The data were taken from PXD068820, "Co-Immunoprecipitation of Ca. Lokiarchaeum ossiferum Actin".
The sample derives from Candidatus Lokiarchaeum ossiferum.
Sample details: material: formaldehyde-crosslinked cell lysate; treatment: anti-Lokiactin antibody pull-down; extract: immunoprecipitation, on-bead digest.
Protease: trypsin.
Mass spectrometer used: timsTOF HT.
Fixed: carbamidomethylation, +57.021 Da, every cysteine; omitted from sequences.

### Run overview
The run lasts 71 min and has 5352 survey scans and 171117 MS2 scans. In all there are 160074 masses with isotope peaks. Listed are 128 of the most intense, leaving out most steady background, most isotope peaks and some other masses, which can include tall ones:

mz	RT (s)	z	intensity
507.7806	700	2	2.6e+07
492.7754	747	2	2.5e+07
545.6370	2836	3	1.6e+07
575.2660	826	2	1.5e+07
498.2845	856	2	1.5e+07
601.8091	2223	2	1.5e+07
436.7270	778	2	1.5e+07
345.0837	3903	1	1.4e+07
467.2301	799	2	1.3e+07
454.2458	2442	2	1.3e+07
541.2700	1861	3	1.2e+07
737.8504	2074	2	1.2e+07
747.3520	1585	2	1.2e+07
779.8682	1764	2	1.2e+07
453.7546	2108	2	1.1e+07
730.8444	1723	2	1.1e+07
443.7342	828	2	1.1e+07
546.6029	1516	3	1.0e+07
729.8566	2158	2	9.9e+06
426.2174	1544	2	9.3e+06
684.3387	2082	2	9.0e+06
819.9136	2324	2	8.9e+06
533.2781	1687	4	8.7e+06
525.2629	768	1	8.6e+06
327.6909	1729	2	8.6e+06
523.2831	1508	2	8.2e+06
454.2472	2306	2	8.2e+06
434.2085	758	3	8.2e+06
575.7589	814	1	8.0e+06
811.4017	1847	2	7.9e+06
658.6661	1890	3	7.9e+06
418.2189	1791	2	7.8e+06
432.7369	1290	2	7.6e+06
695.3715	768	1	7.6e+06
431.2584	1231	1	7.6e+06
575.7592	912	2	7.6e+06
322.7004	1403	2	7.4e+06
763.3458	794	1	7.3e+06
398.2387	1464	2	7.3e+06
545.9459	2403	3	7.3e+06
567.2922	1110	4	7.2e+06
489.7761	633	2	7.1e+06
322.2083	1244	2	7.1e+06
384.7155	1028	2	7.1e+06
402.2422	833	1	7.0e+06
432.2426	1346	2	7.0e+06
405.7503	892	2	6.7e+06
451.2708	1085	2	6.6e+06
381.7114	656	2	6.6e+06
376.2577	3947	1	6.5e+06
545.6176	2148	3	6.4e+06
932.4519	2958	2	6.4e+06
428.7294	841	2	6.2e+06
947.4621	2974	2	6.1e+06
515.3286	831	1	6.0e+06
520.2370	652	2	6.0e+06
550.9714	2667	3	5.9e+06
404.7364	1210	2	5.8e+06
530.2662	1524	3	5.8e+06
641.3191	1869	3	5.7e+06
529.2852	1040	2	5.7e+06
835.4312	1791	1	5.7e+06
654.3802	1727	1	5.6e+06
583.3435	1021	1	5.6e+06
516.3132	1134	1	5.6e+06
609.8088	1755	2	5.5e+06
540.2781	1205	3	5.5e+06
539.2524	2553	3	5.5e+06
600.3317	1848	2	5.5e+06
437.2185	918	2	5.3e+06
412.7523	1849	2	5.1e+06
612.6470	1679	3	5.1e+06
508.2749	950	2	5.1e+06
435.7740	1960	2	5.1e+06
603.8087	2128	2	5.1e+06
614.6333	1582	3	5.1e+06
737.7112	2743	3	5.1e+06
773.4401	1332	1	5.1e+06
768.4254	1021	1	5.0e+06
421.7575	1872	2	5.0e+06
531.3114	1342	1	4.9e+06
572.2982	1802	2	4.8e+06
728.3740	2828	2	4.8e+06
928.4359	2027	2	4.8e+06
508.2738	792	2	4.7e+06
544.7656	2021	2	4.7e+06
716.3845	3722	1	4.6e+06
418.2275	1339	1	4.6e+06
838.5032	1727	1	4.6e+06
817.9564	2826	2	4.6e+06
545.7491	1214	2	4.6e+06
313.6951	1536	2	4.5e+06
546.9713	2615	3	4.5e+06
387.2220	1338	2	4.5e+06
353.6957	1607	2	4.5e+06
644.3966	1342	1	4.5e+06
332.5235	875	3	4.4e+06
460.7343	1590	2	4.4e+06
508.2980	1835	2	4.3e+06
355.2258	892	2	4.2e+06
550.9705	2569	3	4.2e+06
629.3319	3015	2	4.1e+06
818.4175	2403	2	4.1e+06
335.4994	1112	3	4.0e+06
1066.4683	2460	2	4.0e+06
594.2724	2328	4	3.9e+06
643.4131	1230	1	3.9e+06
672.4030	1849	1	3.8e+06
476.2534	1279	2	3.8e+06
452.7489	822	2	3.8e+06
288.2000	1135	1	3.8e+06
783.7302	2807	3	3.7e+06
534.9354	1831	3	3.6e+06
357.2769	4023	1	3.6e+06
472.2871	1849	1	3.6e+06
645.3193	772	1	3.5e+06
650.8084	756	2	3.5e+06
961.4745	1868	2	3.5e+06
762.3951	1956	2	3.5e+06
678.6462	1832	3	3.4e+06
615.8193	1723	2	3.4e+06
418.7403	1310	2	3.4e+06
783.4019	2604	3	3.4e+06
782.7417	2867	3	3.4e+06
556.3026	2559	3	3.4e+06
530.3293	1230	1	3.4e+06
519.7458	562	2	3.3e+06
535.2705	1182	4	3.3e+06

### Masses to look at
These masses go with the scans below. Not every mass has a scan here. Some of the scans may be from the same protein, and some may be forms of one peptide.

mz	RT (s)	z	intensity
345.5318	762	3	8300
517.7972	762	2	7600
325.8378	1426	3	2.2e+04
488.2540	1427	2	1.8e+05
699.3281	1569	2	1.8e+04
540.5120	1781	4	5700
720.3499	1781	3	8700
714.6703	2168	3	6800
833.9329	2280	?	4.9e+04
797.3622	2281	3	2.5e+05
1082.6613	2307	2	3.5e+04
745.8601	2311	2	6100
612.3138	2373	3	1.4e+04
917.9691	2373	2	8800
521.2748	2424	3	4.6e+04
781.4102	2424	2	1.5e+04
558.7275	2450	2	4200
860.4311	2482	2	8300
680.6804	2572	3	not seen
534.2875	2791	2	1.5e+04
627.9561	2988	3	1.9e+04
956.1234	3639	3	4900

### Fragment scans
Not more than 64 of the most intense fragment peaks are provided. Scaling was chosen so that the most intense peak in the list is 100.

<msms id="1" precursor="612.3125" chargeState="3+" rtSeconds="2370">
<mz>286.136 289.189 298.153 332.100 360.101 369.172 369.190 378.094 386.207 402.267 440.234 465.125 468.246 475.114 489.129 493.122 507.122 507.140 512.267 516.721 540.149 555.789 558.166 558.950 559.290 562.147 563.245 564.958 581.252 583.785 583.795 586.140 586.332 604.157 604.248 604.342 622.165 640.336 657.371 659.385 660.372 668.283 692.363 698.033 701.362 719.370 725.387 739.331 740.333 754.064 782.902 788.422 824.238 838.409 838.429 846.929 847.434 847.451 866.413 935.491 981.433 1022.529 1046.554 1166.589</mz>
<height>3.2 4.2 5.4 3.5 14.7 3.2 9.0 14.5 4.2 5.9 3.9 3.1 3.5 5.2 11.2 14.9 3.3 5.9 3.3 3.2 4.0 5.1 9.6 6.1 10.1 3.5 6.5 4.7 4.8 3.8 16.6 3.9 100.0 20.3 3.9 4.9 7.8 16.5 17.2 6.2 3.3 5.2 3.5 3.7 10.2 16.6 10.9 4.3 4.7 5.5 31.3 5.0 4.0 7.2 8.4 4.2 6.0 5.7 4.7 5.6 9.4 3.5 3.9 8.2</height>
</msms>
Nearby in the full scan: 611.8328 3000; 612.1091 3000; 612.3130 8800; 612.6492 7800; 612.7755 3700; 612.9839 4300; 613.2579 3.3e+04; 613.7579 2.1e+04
Leading candidate: AAQDGLIGSSFEQDRLK, 99%
Source protein: Chromosome partition protein Smc (NEF87_002809, A0ABY6HSN6)
Fragment matches: 386.207 y6-17(2+); 468.246 y7(2+); 564.958 y15(3+); 583.795 y10(2+); 640.336 y11(2+); 659.385 y5; 725.387 y13(2+); 782.902 y14(2+); 788.422 y6; 838.409 y15-17(2+); 846.929 y15(2+); 847.434 y15(2+) 13C; 935.491 y7; 1022.529 y8; 1166.589 y10

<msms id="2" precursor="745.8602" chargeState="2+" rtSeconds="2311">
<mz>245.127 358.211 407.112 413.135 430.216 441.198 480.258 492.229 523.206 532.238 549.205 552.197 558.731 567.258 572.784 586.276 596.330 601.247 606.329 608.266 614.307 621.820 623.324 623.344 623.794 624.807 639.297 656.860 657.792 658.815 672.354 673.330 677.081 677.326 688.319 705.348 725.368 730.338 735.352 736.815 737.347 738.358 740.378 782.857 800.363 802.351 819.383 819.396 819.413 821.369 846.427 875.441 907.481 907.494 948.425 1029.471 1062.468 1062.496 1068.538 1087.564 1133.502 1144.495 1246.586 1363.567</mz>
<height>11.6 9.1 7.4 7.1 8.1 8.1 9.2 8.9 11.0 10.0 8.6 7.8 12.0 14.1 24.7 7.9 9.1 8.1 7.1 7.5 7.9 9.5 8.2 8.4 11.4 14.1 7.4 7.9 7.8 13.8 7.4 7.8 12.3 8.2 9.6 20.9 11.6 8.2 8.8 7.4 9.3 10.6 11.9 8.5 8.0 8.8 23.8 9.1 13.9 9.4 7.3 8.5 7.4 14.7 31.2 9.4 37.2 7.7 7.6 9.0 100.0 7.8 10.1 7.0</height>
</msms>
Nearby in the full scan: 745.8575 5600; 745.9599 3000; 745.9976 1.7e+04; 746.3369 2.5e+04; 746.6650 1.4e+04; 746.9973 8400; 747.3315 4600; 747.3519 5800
Leading candidate: LMIANEDLEETGR, 90%
Source protein: Uncharacterized protein (NEF87_000650, A0ABY6HLI5)
Fragment matches: 245.127 b2; 358.211 b3; 567.258 y10(2+); 623.794 y11(2+); 737.347 parent-17(2+); 802.351 y7-17; 819.383 y7; 948.425 y8; 1062.468 y9; 1133.502 y10; 1246.586 y11

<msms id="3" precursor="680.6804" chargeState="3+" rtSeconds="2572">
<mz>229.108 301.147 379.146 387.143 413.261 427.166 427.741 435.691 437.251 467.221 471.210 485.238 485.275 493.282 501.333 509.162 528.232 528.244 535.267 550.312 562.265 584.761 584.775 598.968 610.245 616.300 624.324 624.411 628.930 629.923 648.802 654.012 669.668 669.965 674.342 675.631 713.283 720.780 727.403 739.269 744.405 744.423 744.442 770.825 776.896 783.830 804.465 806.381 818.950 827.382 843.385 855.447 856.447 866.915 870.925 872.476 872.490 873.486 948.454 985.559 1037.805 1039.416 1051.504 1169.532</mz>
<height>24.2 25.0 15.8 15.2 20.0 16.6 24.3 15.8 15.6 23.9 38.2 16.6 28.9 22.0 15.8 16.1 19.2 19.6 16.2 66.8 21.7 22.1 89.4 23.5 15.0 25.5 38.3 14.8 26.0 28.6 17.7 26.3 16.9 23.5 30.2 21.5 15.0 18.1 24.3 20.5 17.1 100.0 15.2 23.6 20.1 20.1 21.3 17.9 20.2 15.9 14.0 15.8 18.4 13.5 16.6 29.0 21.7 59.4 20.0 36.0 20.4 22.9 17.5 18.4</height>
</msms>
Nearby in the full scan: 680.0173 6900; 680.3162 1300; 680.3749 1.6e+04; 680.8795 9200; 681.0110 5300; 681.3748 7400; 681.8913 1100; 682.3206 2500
Leading candidate: EQM(ox)HSQLANLQQDLLQK, 90%
Source protein: Chromosome partition protein Smc (NEF87_002809, A0ABY6HSN6)
Fragment matches: 379.146 b6(2+); 427.741 y7-18(2+); 435.691 b7(2+); 471.210 b8(2+); 485.238 int LQQD; 493.282 y8(2+); 501.333 y4; 528.232 b9(2+); 550.312 y9(2+); 584.775 b10(2+); 648.802 b11(2+); 727.403 y6-17; 739.269 b6-18; 744.423 y6; 806.381 b7-64; 855.447 y7-17; 872.490 y7; 985.559 y8

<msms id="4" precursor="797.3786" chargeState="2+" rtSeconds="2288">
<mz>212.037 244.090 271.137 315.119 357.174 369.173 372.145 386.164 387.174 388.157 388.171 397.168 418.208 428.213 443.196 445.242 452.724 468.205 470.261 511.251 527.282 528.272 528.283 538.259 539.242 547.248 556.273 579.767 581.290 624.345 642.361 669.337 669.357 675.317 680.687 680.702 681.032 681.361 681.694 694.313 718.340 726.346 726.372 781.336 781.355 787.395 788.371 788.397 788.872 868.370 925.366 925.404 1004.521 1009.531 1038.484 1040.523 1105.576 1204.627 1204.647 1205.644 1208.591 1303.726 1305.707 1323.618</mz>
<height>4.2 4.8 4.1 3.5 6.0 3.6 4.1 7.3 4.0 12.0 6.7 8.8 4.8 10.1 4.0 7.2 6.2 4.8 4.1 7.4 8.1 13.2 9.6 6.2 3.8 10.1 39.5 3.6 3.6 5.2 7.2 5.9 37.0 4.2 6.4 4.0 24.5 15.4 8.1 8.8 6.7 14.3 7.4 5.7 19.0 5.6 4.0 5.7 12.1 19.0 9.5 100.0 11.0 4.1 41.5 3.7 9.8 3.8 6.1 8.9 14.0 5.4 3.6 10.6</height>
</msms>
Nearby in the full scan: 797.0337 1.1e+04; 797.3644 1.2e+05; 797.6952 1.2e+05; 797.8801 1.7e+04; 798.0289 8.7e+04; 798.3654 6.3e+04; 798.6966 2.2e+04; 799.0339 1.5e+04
Compared with scan 1, the neutral mass is about 241.17 Da lighter. Moved by the same mass: that scan's y5 to 418.208 (y3 here), y6 to 547.248 (y4 here), y7 to 694.313 (y5 here), y8 to 781.355 (y6 here), y10 to 925.404 (y8 here).
Leading candidate: AAQDGLIGSSFEQDR, 99%
Source protein: Chromosome partition protein Smc (NEF87_002809, A0ABY6HSN6)
Fragment matches: 271.137 b3; 386.164 b4; 418.208 y3; 443.196 b5; 538.259 b6-18; 539.242 b6-17; 547.248 y4; 556.273 b6; 669.357 b7; 694.313 y5; 726.346 y13(2+); 726.372 b8; 781.355 y6; 788.371 parent-18(2+); 788.872 parent-17(2+); 868.370 y7; 925.404 y8; 1038.484 y9; 1208.591 y11; 1323.618 y12

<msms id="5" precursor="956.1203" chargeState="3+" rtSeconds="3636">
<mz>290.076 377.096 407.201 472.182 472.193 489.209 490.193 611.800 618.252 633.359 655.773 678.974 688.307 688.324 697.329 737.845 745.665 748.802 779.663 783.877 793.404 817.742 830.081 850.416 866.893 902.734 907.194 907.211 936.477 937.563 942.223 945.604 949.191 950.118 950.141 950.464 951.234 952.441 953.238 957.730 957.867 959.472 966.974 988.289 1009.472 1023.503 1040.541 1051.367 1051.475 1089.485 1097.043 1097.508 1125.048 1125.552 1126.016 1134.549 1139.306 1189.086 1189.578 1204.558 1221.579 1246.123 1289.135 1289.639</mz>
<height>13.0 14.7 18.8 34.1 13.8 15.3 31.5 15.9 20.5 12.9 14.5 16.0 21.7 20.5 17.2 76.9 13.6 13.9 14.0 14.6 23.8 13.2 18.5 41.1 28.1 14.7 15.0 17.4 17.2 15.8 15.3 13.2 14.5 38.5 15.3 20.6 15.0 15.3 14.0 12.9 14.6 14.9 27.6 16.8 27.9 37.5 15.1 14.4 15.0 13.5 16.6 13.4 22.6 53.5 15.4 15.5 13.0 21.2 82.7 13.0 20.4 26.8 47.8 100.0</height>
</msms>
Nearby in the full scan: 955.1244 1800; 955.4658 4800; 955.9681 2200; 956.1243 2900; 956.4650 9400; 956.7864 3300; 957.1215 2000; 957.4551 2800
Leading candidate: CESLQGFIMTHAVGGGSGGGLGCLIMEK, 90%
Source protein: Tubulin-like protein CetZ (NEF87_000709, A0ABY6HLN9)
Fragment matches: 290.076 b2; 407.201 y3; 472.182 b4-18; 490.193 b4; 618.252 b5; 633.359 y5; 688.307 b12(2+); 688.324 y15-17(2+); 737.845 b13(2+); 793.404 y6; 850.416 y7; 866.893 b17(2+); 950.118 parent-18(3+); 952.441 b20(2+); 1125.048 y23(2+); 1125.552 y23(2+) 13C; 1134.549 y11; 1189.086 y24(2+); 1204.558 y12-17; 1221.579 y12; 1289.135 y26(2+); 1289.639 y26(2+) 13C

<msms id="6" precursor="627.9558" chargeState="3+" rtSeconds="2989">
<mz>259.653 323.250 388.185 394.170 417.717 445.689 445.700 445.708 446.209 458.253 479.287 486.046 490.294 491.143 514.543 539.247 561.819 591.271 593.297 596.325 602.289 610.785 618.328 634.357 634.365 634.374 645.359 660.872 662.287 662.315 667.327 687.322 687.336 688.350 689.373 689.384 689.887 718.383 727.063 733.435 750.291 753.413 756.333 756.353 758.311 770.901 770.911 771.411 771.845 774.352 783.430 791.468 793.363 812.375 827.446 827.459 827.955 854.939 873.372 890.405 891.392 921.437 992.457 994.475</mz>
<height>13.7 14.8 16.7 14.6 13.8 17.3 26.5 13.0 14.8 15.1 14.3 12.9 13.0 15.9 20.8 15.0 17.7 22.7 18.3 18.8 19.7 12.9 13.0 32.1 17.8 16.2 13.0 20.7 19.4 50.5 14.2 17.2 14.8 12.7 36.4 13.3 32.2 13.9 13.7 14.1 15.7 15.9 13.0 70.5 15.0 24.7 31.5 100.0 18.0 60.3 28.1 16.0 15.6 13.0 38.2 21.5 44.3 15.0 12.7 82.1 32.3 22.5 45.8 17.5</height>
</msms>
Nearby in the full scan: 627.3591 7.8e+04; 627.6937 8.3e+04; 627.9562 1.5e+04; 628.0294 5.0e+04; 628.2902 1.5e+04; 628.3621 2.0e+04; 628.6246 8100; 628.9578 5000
Leading candidate: SHFLMASFAPMATAEDR, 90%
Source protein: Tubulin-like protein CetZ (NEF87_000709, A0ABY6HLN9)
Fragment matches: 445.708 y8(2+); 446.209 y8(2+) 13C; 591.271 y5; 610.785 b11(2+); 662.315 y6; 687.322 b6; 756.353 b7-18; 774.352 b7; 793.363 y7; 873.372 y8-17; 890.405 y8; 921.437 b8; 992.457 b9

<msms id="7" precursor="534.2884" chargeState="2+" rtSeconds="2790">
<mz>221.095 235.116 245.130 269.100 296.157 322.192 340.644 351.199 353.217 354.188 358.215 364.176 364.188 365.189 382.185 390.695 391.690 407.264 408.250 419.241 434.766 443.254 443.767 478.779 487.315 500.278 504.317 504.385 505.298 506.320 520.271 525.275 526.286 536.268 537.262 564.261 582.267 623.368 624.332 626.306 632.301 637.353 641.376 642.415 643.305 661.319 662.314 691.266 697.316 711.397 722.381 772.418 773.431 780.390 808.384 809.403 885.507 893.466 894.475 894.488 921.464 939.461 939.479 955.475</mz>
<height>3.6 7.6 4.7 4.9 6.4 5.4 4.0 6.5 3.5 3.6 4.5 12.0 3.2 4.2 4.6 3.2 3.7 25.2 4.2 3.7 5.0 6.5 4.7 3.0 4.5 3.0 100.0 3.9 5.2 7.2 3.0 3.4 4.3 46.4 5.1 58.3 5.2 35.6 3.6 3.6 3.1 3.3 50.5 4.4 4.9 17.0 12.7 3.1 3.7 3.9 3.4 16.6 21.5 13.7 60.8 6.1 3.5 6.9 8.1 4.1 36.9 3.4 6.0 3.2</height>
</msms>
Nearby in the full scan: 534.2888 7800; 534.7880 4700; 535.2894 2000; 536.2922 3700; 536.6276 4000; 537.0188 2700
Leading candidate: (pyro)-QALMHPFIK, 99%
Source protein: Chromosome partition protein Smc (NEF87_002809, A0ABY6HSN6)
Fragment matches: 245.130 int LM; 296.157 b3; 358.215 int PFI; 382.185 int HPF; 407.264 y3; 443.254 y7(2+); 478.779 y8(2+); 504.317 y4; 536.268 a5; 564.261 b5; 641.376 y5; 643.305 b6-18; 661.319 b6; 772.418 y6; 780.390 a7; 808.384 b7; 885.507 y7; 893.466 a8; 921.464 b8

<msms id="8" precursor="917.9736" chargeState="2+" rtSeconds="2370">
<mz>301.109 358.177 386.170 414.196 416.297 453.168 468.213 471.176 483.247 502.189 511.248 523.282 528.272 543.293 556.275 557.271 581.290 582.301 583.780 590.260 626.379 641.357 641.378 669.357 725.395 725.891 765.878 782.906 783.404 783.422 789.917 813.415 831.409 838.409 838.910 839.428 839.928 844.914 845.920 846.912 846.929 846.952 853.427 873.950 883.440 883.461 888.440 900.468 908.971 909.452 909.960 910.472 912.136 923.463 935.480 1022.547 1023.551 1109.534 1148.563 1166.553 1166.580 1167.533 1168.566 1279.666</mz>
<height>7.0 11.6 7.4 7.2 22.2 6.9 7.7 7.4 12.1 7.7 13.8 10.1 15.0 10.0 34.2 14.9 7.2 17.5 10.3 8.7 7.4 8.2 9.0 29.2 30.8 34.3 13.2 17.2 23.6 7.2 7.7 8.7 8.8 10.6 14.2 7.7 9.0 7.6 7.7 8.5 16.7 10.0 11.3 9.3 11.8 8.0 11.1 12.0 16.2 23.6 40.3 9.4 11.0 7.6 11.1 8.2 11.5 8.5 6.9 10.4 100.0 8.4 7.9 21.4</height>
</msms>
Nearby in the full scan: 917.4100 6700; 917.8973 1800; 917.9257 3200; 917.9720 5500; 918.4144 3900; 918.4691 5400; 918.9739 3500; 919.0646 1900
Same neutral mass as scan 1, in a different charge state and at about the same time. Recurring here: that scan's y7, y8, y10, y13(2+), y14(2+) and y15(2+).
Leading candidate: AAQDGLIGSSFEQDRLK, 99%
Source protein: Chromosome partition protein Smc (NEF87_002809, A0ABY6HSN6)
Fragment matches: 386.170 b4; 414.196 int QDGL; 416.297 y3; 556.275 b6; 641.378 y5-18; 669.357 b7; 725.395 y13(2+); 725.891 y13(2+) 13C; 782.906 y14(2+); 783.404 y14(2+) 13C; 813.415 b9; 838.409 y15-17(2+); 838.910 y15-17(2+) 13C; 844.914 b16(2+); 846.929 y15(2+); 873.950 y16-17(2+); 908.971 parent-18(2+); 909.452 parent-17(2+); 909.960 parent-17(2+) 13C; 935.480 y7; 1022.547 y8; 1148.563 y10-18; 1166.580 y10; 1279.666 y11

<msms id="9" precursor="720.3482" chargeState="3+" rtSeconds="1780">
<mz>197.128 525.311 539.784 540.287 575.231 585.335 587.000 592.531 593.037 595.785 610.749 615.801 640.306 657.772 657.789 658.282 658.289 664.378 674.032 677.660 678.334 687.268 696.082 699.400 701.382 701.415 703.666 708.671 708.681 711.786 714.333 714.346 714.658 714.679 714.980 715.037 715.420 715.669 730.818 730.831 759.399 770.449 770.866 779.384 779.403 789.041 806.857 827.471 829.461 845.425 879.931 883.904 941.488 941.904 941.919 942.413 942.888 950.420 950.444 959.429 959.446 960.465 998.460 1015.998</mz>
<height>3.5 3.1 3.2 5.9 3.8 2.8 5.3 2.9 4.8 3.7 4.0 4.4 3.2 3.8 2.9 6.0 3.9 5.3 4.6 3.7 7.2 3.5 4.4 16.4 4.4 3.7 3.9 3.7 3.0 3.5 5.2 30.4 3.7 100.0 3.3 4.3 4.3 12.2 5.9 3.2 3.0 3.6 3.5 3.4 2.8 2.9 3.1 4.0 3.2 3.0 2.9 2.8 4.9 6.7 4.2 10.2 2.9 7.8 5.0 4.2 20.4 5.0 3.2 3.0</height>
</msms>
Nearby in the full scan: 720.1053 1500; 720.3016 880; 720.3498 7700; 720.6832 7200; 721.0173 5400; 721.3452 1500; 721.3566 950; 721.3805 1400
Leading candidate: QICAEHNLDHNGAPIGGDIK, 90%
Source protein: Tubulin-like protein CetZ (NEF87_000709, A0ABY6HLN9)
Fragment matches: 539.784 y11(2+); 585.335 y6-17; 657.789 b11-18(2+); 658.282 b11-17(2+); 658.289 b11-18(2+) 13C; 677.660 y19(3+); 699.400 y7; 714.346 parent-18(3+); 714.679 parent-17(3+); 730.818 b13(2+); 770.449 y8; 770.866 y15-17(2+); 779.384 y15(2+); 827.471 y9; 883.904 b17-18(2+); 941.488 y10; 941.904 b18-17(2+); 942.413 b18-17(2+) 13C; 950.420 b18(2+); 950.444 y18-18(2+); 959.446 y18(2+); 998.460 b19-17(2+); 1015.998 y19(2+)

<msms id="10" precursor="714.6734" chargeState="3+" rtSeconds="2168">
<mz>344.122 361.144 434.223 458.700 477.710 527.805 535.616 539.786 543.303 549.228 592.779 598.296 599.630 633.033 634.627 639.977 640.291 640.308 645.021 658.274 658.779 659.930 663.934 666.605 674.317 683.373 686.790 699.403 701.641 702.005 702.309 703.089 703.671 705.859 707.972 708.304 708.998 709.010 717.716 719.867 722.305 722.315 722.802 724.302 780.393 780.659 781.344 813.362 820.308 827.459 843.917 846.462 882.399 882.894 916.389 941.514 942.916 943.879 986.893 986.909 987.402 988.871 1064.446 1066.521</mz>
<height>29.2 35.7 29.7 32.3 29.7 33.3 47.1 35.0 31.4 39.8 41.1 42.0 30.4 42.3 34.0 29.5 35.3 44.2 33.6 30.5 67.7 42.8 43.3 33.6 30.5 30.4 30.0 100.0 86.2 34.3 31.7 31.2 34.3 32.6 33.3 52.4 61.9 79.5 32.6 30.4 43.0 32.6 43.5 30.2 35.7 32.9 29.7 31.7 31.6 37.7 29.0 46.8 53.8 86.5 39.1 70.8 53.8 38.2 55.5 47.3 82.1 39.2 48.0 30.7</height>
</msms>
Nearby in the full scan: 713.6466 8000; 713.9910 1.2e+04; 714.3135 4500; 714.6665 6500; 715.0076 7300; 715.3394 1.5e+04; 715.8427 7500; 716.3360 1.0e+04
Against scan 9, this peptide measures about 17.02 Da lighter. The peaks in common include that scan's y7, y9 and y11(2+).
Leading candidate: (pyro)-QICAEHNLDHNGAPIGGDIK, 90%
Source protein: Tubulin-like protein CetZ (NEF87_000709, A0ABY6HLN9)
Fragment matches: 539.786 y11(2+); 658.274 b11(2+); 686.790 b12(2+); 699.403 y7; 708.998 parent-17(3+); 722.305 b6; 827.459 y9; 843.917 y16(2+); 941.514 y10; 1064.446 b9

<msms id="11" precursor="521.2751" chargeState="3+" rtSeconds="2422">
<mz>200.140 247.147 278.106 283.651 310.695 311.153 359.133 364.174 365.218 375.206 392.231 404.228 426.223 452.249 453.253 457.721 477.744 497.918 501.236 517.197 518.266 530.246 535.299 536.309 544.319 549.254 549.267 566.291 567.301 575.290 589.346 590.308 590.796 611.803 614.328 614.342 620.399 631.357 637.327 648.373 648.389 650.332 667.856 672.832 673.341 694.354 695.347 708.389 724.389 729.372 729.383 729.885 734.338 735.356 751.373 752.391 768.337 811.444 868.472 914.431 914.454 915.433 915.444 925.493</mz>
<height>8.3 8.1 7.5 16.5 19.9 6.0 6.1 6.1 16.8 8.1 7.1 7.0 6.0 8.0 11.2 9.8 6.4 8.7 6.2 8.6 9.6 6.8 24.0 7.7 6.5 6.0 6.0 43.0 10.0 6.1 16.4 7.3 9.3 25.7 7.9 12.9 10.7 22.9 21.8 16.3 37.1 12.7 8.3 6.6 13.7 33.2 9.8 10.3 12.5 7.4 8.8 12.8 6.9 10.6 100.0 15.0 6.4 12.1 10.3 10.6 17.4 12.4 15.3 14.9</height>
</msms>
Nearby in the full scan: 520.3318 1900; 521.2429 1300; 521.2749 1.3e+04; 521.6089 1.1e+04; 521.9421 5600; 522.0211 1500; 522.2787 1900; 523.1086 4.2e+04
Leading candidate: NLIHGLYGGANSFAK, 99%
Source protein: Tubulin-like protein CetZ (NEF87_000709, A0ABY6HLN9)
Fragment matches: 200.140 a2; 283.651 y5(2+); 365.218 y3; 426.223 b8-17(2+); 452.249 y4; 457.721 y9(2+); 518.266 b5-17; 535.299 b5; 549.267 y5-17; 566.291 y5; 590.308 b12-18(2+); 590.796 b12-17(2+); 631.357 b6-17; 637.327 y6; 648.389 b6; 667.856 y13(2+); 672.832 b13(2+); 694.354 y7; 724.389 y14(2+); 734.338 y8-17; 751.373 y8; 811.444 b7; 868.472 b8; 914.431 y9; 925.493 b9

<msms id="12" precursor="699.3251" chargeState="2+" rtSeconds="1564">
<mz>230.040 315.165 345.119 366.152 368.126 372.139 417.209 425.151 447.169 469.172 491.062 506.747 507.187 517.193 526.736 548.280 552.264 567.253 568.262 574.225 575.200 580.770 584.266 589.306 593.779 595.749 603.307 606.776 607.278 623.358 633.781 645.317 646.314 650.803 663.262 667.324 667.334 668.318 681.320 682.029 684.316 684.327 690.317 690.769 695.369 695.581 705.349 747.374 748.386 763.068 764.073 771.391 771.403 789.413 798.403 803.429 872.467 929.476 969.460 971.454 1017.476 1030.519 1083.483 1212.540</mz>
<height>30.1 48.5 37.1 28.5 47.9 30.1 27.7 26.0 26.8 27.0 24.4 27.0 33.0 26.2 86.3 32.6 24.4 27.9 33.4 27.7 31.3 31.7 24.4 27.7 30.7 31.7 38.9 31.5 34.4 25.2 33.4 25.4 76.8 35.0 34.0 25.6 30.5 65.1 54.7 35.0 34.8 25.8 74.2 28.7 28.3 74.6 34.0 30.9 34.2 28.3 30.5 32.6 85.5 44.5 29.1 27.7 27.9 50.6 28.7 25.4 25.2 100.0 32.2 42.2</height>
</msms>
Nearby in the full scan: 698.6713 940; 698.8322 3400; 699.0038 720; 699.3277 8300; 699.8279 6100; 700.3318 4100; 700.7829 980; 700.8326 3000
Leading candidate: YGM(ox)TGTAPEGLER, 90%
Source protein: Tubulin-like protein CetZ (NEF87_000709, A0ABY6HLN9)
Fragment matches: 368.126 b3; 469.172 b4; 506.747 y10-18(2+); 580.770 y11-17(2+); 603.307 y5; 667.324 parent-64(2+); 690.317 parent-18(2+); 771.403 y7; 929.476 y9; 1030.519 y10

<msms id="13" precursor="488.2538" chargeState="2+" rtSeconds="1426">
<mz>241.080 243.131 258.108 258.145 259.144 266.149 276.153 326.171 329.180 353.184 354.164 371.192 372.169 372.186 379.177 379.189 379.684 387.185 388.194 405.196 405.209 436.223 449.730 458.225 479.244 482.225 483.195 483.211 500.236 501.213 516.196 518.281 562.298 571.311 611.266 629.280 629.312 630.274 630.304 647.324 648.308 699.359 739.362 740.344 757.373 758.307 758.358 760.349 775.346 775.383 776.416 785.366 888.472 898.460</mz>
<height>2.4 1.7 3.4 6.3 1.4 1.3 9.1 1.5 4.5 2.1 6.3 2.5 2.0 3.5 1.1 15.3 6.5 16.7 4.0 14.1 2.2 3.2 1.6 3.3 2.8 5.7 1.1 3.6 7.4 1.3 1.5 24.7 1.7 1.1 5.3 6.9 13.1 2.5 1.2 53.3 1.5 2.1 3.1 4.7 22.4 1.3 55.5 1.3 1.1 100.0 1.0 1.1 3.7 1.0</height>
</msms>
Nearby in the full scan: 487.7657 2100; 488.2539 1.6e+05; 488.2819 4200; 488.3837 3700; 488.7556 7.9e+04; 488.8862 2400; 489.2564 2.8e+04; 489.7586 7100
Leading candidate: SLQEIEEK, 99%
Source protein: Chromosome partition protein Smc (NEF87_002809, A0ABY6HSN6)
Fragment matches: 258.108 int QE; 258.145 y2-18; 276.153 y2; 329.180 b3; 353.184 int LQE-18; 371.192 int LQE; 379.189 y6-18(2+); 379.684 y6-17(2+); 387.185 y3-18; 388.194 y6(2+); 405.196 y3; 436.223 y7-17(2+); 458.225 b4; 479.244 parent-18(2+); 500.236 int QEIE; 518.281 y4; 571.311 b5; 629.312 y5-18; 630.304 y5-17; 647.324 y5; 757.373 y6-18; 758.358 y6-17; 775.383 y6; 888.472 y7

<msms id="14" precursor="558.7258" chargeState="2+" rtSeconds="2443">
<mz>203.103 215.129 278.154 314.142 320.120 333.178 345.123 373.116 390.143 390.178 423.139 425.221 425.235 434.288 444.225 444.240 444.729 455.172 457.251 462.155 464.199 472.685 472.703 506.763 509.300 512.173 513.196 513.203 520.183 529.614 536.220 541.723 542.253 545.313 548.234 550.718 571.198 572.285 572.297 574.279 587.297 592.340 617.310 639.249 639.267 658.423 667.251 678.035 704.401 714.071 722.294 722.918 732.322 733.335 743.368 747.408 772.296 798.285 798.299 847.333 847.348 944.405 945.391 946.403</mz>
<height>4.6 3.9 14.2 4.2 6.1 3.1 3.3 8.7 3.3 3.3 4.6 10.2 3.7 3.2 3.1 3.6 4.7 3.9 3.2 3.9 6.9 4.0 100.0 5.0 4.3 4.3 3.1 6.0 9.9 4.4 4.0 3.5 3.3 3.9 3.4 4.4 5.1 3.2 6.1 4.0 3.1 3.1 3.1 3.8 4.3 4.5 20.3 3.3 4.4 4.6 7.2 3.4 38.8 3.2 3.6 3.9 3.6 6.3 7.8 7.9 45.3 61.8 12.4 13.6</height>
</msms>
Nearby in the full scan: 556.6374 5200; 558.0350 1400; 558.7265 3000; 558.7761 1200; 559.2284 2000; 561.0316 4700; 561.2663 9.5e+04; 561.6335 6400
Leading candidate: GDPDCFFMK, 99%
Source protein: Tubulin-like protein CetZ (NEF87_000709, A0ABY6HLN9)
Fragment matches: 278.154 y2; 373.116 int PDC; 425.221 y3; 455.172 int CFF; 472.703 y7(2+); 520.183 int PDCF; 572.285 y4; 667.251 int PDCFF; 732.322 y5; 798.299 int PDCFFM; 847.348 y6; 944.405 y7

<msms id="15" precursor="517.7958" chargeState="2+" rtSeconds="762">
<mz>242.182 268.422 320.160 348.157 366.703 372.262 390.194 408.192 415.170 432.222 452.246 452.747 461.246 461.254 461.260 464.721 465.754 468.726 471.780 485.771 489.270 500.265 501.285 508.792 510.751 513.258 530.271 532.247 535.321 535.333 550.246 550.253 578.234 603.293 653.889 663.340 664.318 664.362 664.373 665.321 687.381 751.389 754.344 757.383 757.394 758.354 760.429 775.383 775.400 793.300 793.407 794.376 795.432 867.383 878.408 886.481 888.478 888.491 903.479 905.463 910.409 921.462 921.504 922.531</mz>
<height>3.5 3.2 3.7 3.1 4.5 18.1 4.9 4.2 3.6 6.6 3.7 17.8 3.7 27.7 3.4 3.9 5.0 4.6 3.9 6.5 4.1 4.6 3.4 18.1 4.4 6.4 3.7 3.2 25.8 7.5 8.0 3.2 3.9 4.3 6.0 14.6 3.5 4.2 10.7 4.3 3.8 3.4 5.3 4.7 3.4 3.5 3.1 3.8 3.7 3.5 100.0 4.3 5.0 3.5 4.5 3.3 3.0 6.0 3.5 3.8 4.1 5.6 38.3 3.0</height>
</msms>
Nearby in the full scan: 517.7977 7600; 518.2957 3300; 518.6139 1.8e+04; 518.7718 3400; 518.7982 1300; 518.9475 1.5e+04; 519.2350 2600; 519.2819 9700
Leading candidate: IKEEYPKK, 99%
Source protein: Tubulin-like protein CetZ (NEF87_000709, A0ABY6HLN9)
Fragment matches: 242.182 b2; 372.262 y3; 452.246 y7-18(2+); 452.747 y7-17(2+); 461.254 y7(2+); 500.265 b4; 508.792 parent-18(2+); 535.321 y4; 550.246 int KEEY; 663.340 b5; 664.362 y5; 775.400 y6-18; 793.407 y6; 888.478 b7; 903.479 y7-18; 921.504 y7

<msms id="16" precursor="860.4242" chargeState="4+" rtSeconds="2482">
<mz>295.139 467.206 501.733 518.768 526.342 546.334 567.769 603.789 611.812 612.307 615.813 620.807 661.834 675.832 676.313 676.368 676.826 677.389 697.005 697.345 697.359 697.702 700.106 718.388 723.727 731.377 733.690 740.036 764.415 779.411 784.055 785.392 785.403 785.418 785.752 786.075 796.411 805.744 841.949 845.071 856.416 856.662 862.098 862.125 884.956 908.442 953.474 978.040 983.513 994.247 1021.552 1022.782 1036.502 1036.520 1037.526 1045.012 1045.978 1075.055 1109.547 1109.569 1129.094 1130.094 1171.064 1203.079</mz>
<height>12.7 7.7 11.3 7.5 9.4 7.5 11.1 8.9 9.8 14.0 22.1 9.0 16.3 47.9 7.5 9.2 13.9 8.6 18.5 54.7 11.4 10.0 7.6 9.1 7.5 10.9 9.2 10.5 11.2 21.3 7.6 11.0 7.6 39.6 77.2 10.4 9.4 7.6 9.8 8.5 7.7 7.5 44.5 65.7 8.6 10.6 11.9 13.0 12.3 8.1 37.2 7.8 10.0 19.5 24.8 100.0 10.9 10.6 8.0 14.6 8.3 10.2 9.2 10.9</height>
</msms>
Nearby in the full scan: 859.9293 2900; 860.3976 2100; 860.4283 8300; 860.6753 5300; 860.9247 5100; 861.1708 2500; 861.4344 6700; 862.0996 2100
Leading candidate: no confident match

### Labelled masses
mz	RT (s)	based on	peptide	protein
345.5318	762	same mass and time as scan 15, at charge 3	IKEEYPKK	Tubulin-like protein CetZ (A0ABY6HLN9)
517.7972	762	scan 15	IKEEYPKK	Tubulin-like protein CetZ (A0ABY6HLN9)
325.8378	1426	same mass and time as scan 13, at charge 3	SLQEIEEK	Chromosome partition protein Smc (A0ABY6HSN6)
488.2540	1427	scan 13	SLQEIEEK	Chromosome partition protein Smc (A0ABY6HSN6)
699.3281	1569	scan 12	YGM(ox)TGTAPEGLER	Tubulin-like protein CetZ (A0ABY6HLN9)
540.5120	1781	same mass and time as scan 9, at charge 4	QICAEHNLDHNGAPIGGDIK	Tubulin-like protein CetZ (A0ABY6HLN9)
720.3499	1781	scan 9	QICAEHNLDHNGAPIGGDIK	Tubulin-like protein CetZ (A0ABY6HLN9)
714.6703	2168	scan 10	(pyro)-QICAEHNLDHNGAPIGGDIK	Tubulin-like protein CetZ (A0ABY6HLN9)
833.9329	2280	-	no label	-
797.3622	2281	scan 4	AAQDGLIGSSFEQDR	Chromosome partition protein Smc (A0ABY6HSN6)
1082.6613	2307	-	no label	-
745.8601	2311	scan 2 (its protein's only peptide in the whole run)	LMIANEDLEETGR	Uncharacterized protein (A0ABY6HLI5) (rests on one peptide)
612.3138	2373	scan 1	AAQDGLIGSSFEQDRLK	Chromosome partition protein Smc (A0ABY6HSN6)
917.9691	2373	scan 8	AAQDGLIGSSFEQDRLK	Chromosome partition protein Smc (A0ABY6HSN6)
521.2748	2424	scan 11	NLIHGLYGGANSFAK	Tubulin-like protein CetZ (A0ABY6HLN9)
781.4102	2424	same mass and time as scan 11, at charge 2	NLIHGLYGGANSFAK	Tubulin-like protein CetZ (A0ABY6HLN9)
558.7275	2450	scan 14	GDPDCFFMK	Tubulin-like protein CetZ (A0ABY6HLN9)
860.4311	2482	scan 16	no label	-
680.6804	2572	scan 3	EQM(ox)HSQLANLQQDLLQK	Chromosome partition protein Smc (A0ABY6HSN6)
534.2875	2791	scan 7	(pyro)-QALMHPFIK	Chromosome partition protein Smc (A0ABY6HSN6)
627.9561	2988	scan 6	SHFLMASFAPMATAEDR	Tubulin-like protein CetZ (A0ABY6HLN9)
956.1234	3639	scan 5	CESLQGFIMTHAVGGGSGGGLGCLIMEK	Tubulin-like protein CetZ (A0ABY6HLN9)

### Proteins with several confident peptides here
- Scans 1, 3, 4, 7, 8 and 13: 5 peptides of Chromosome partition protein Smc (NEF87_002809, A0ABY6HSN6). These scans cover residues 73-89, 102-118, 127-134 and 264-272 of its 276 residues.
- Scans 5, 6, 9, 10, 11, 12, 14 and 15: 7 peptides of Tubulin-like protein CetZ (NEF87_000709, A0ABY6HLN9). These scans cover residues 24-52, 88-102, 126-161, 262-278 and 348-360 of its 424 residues.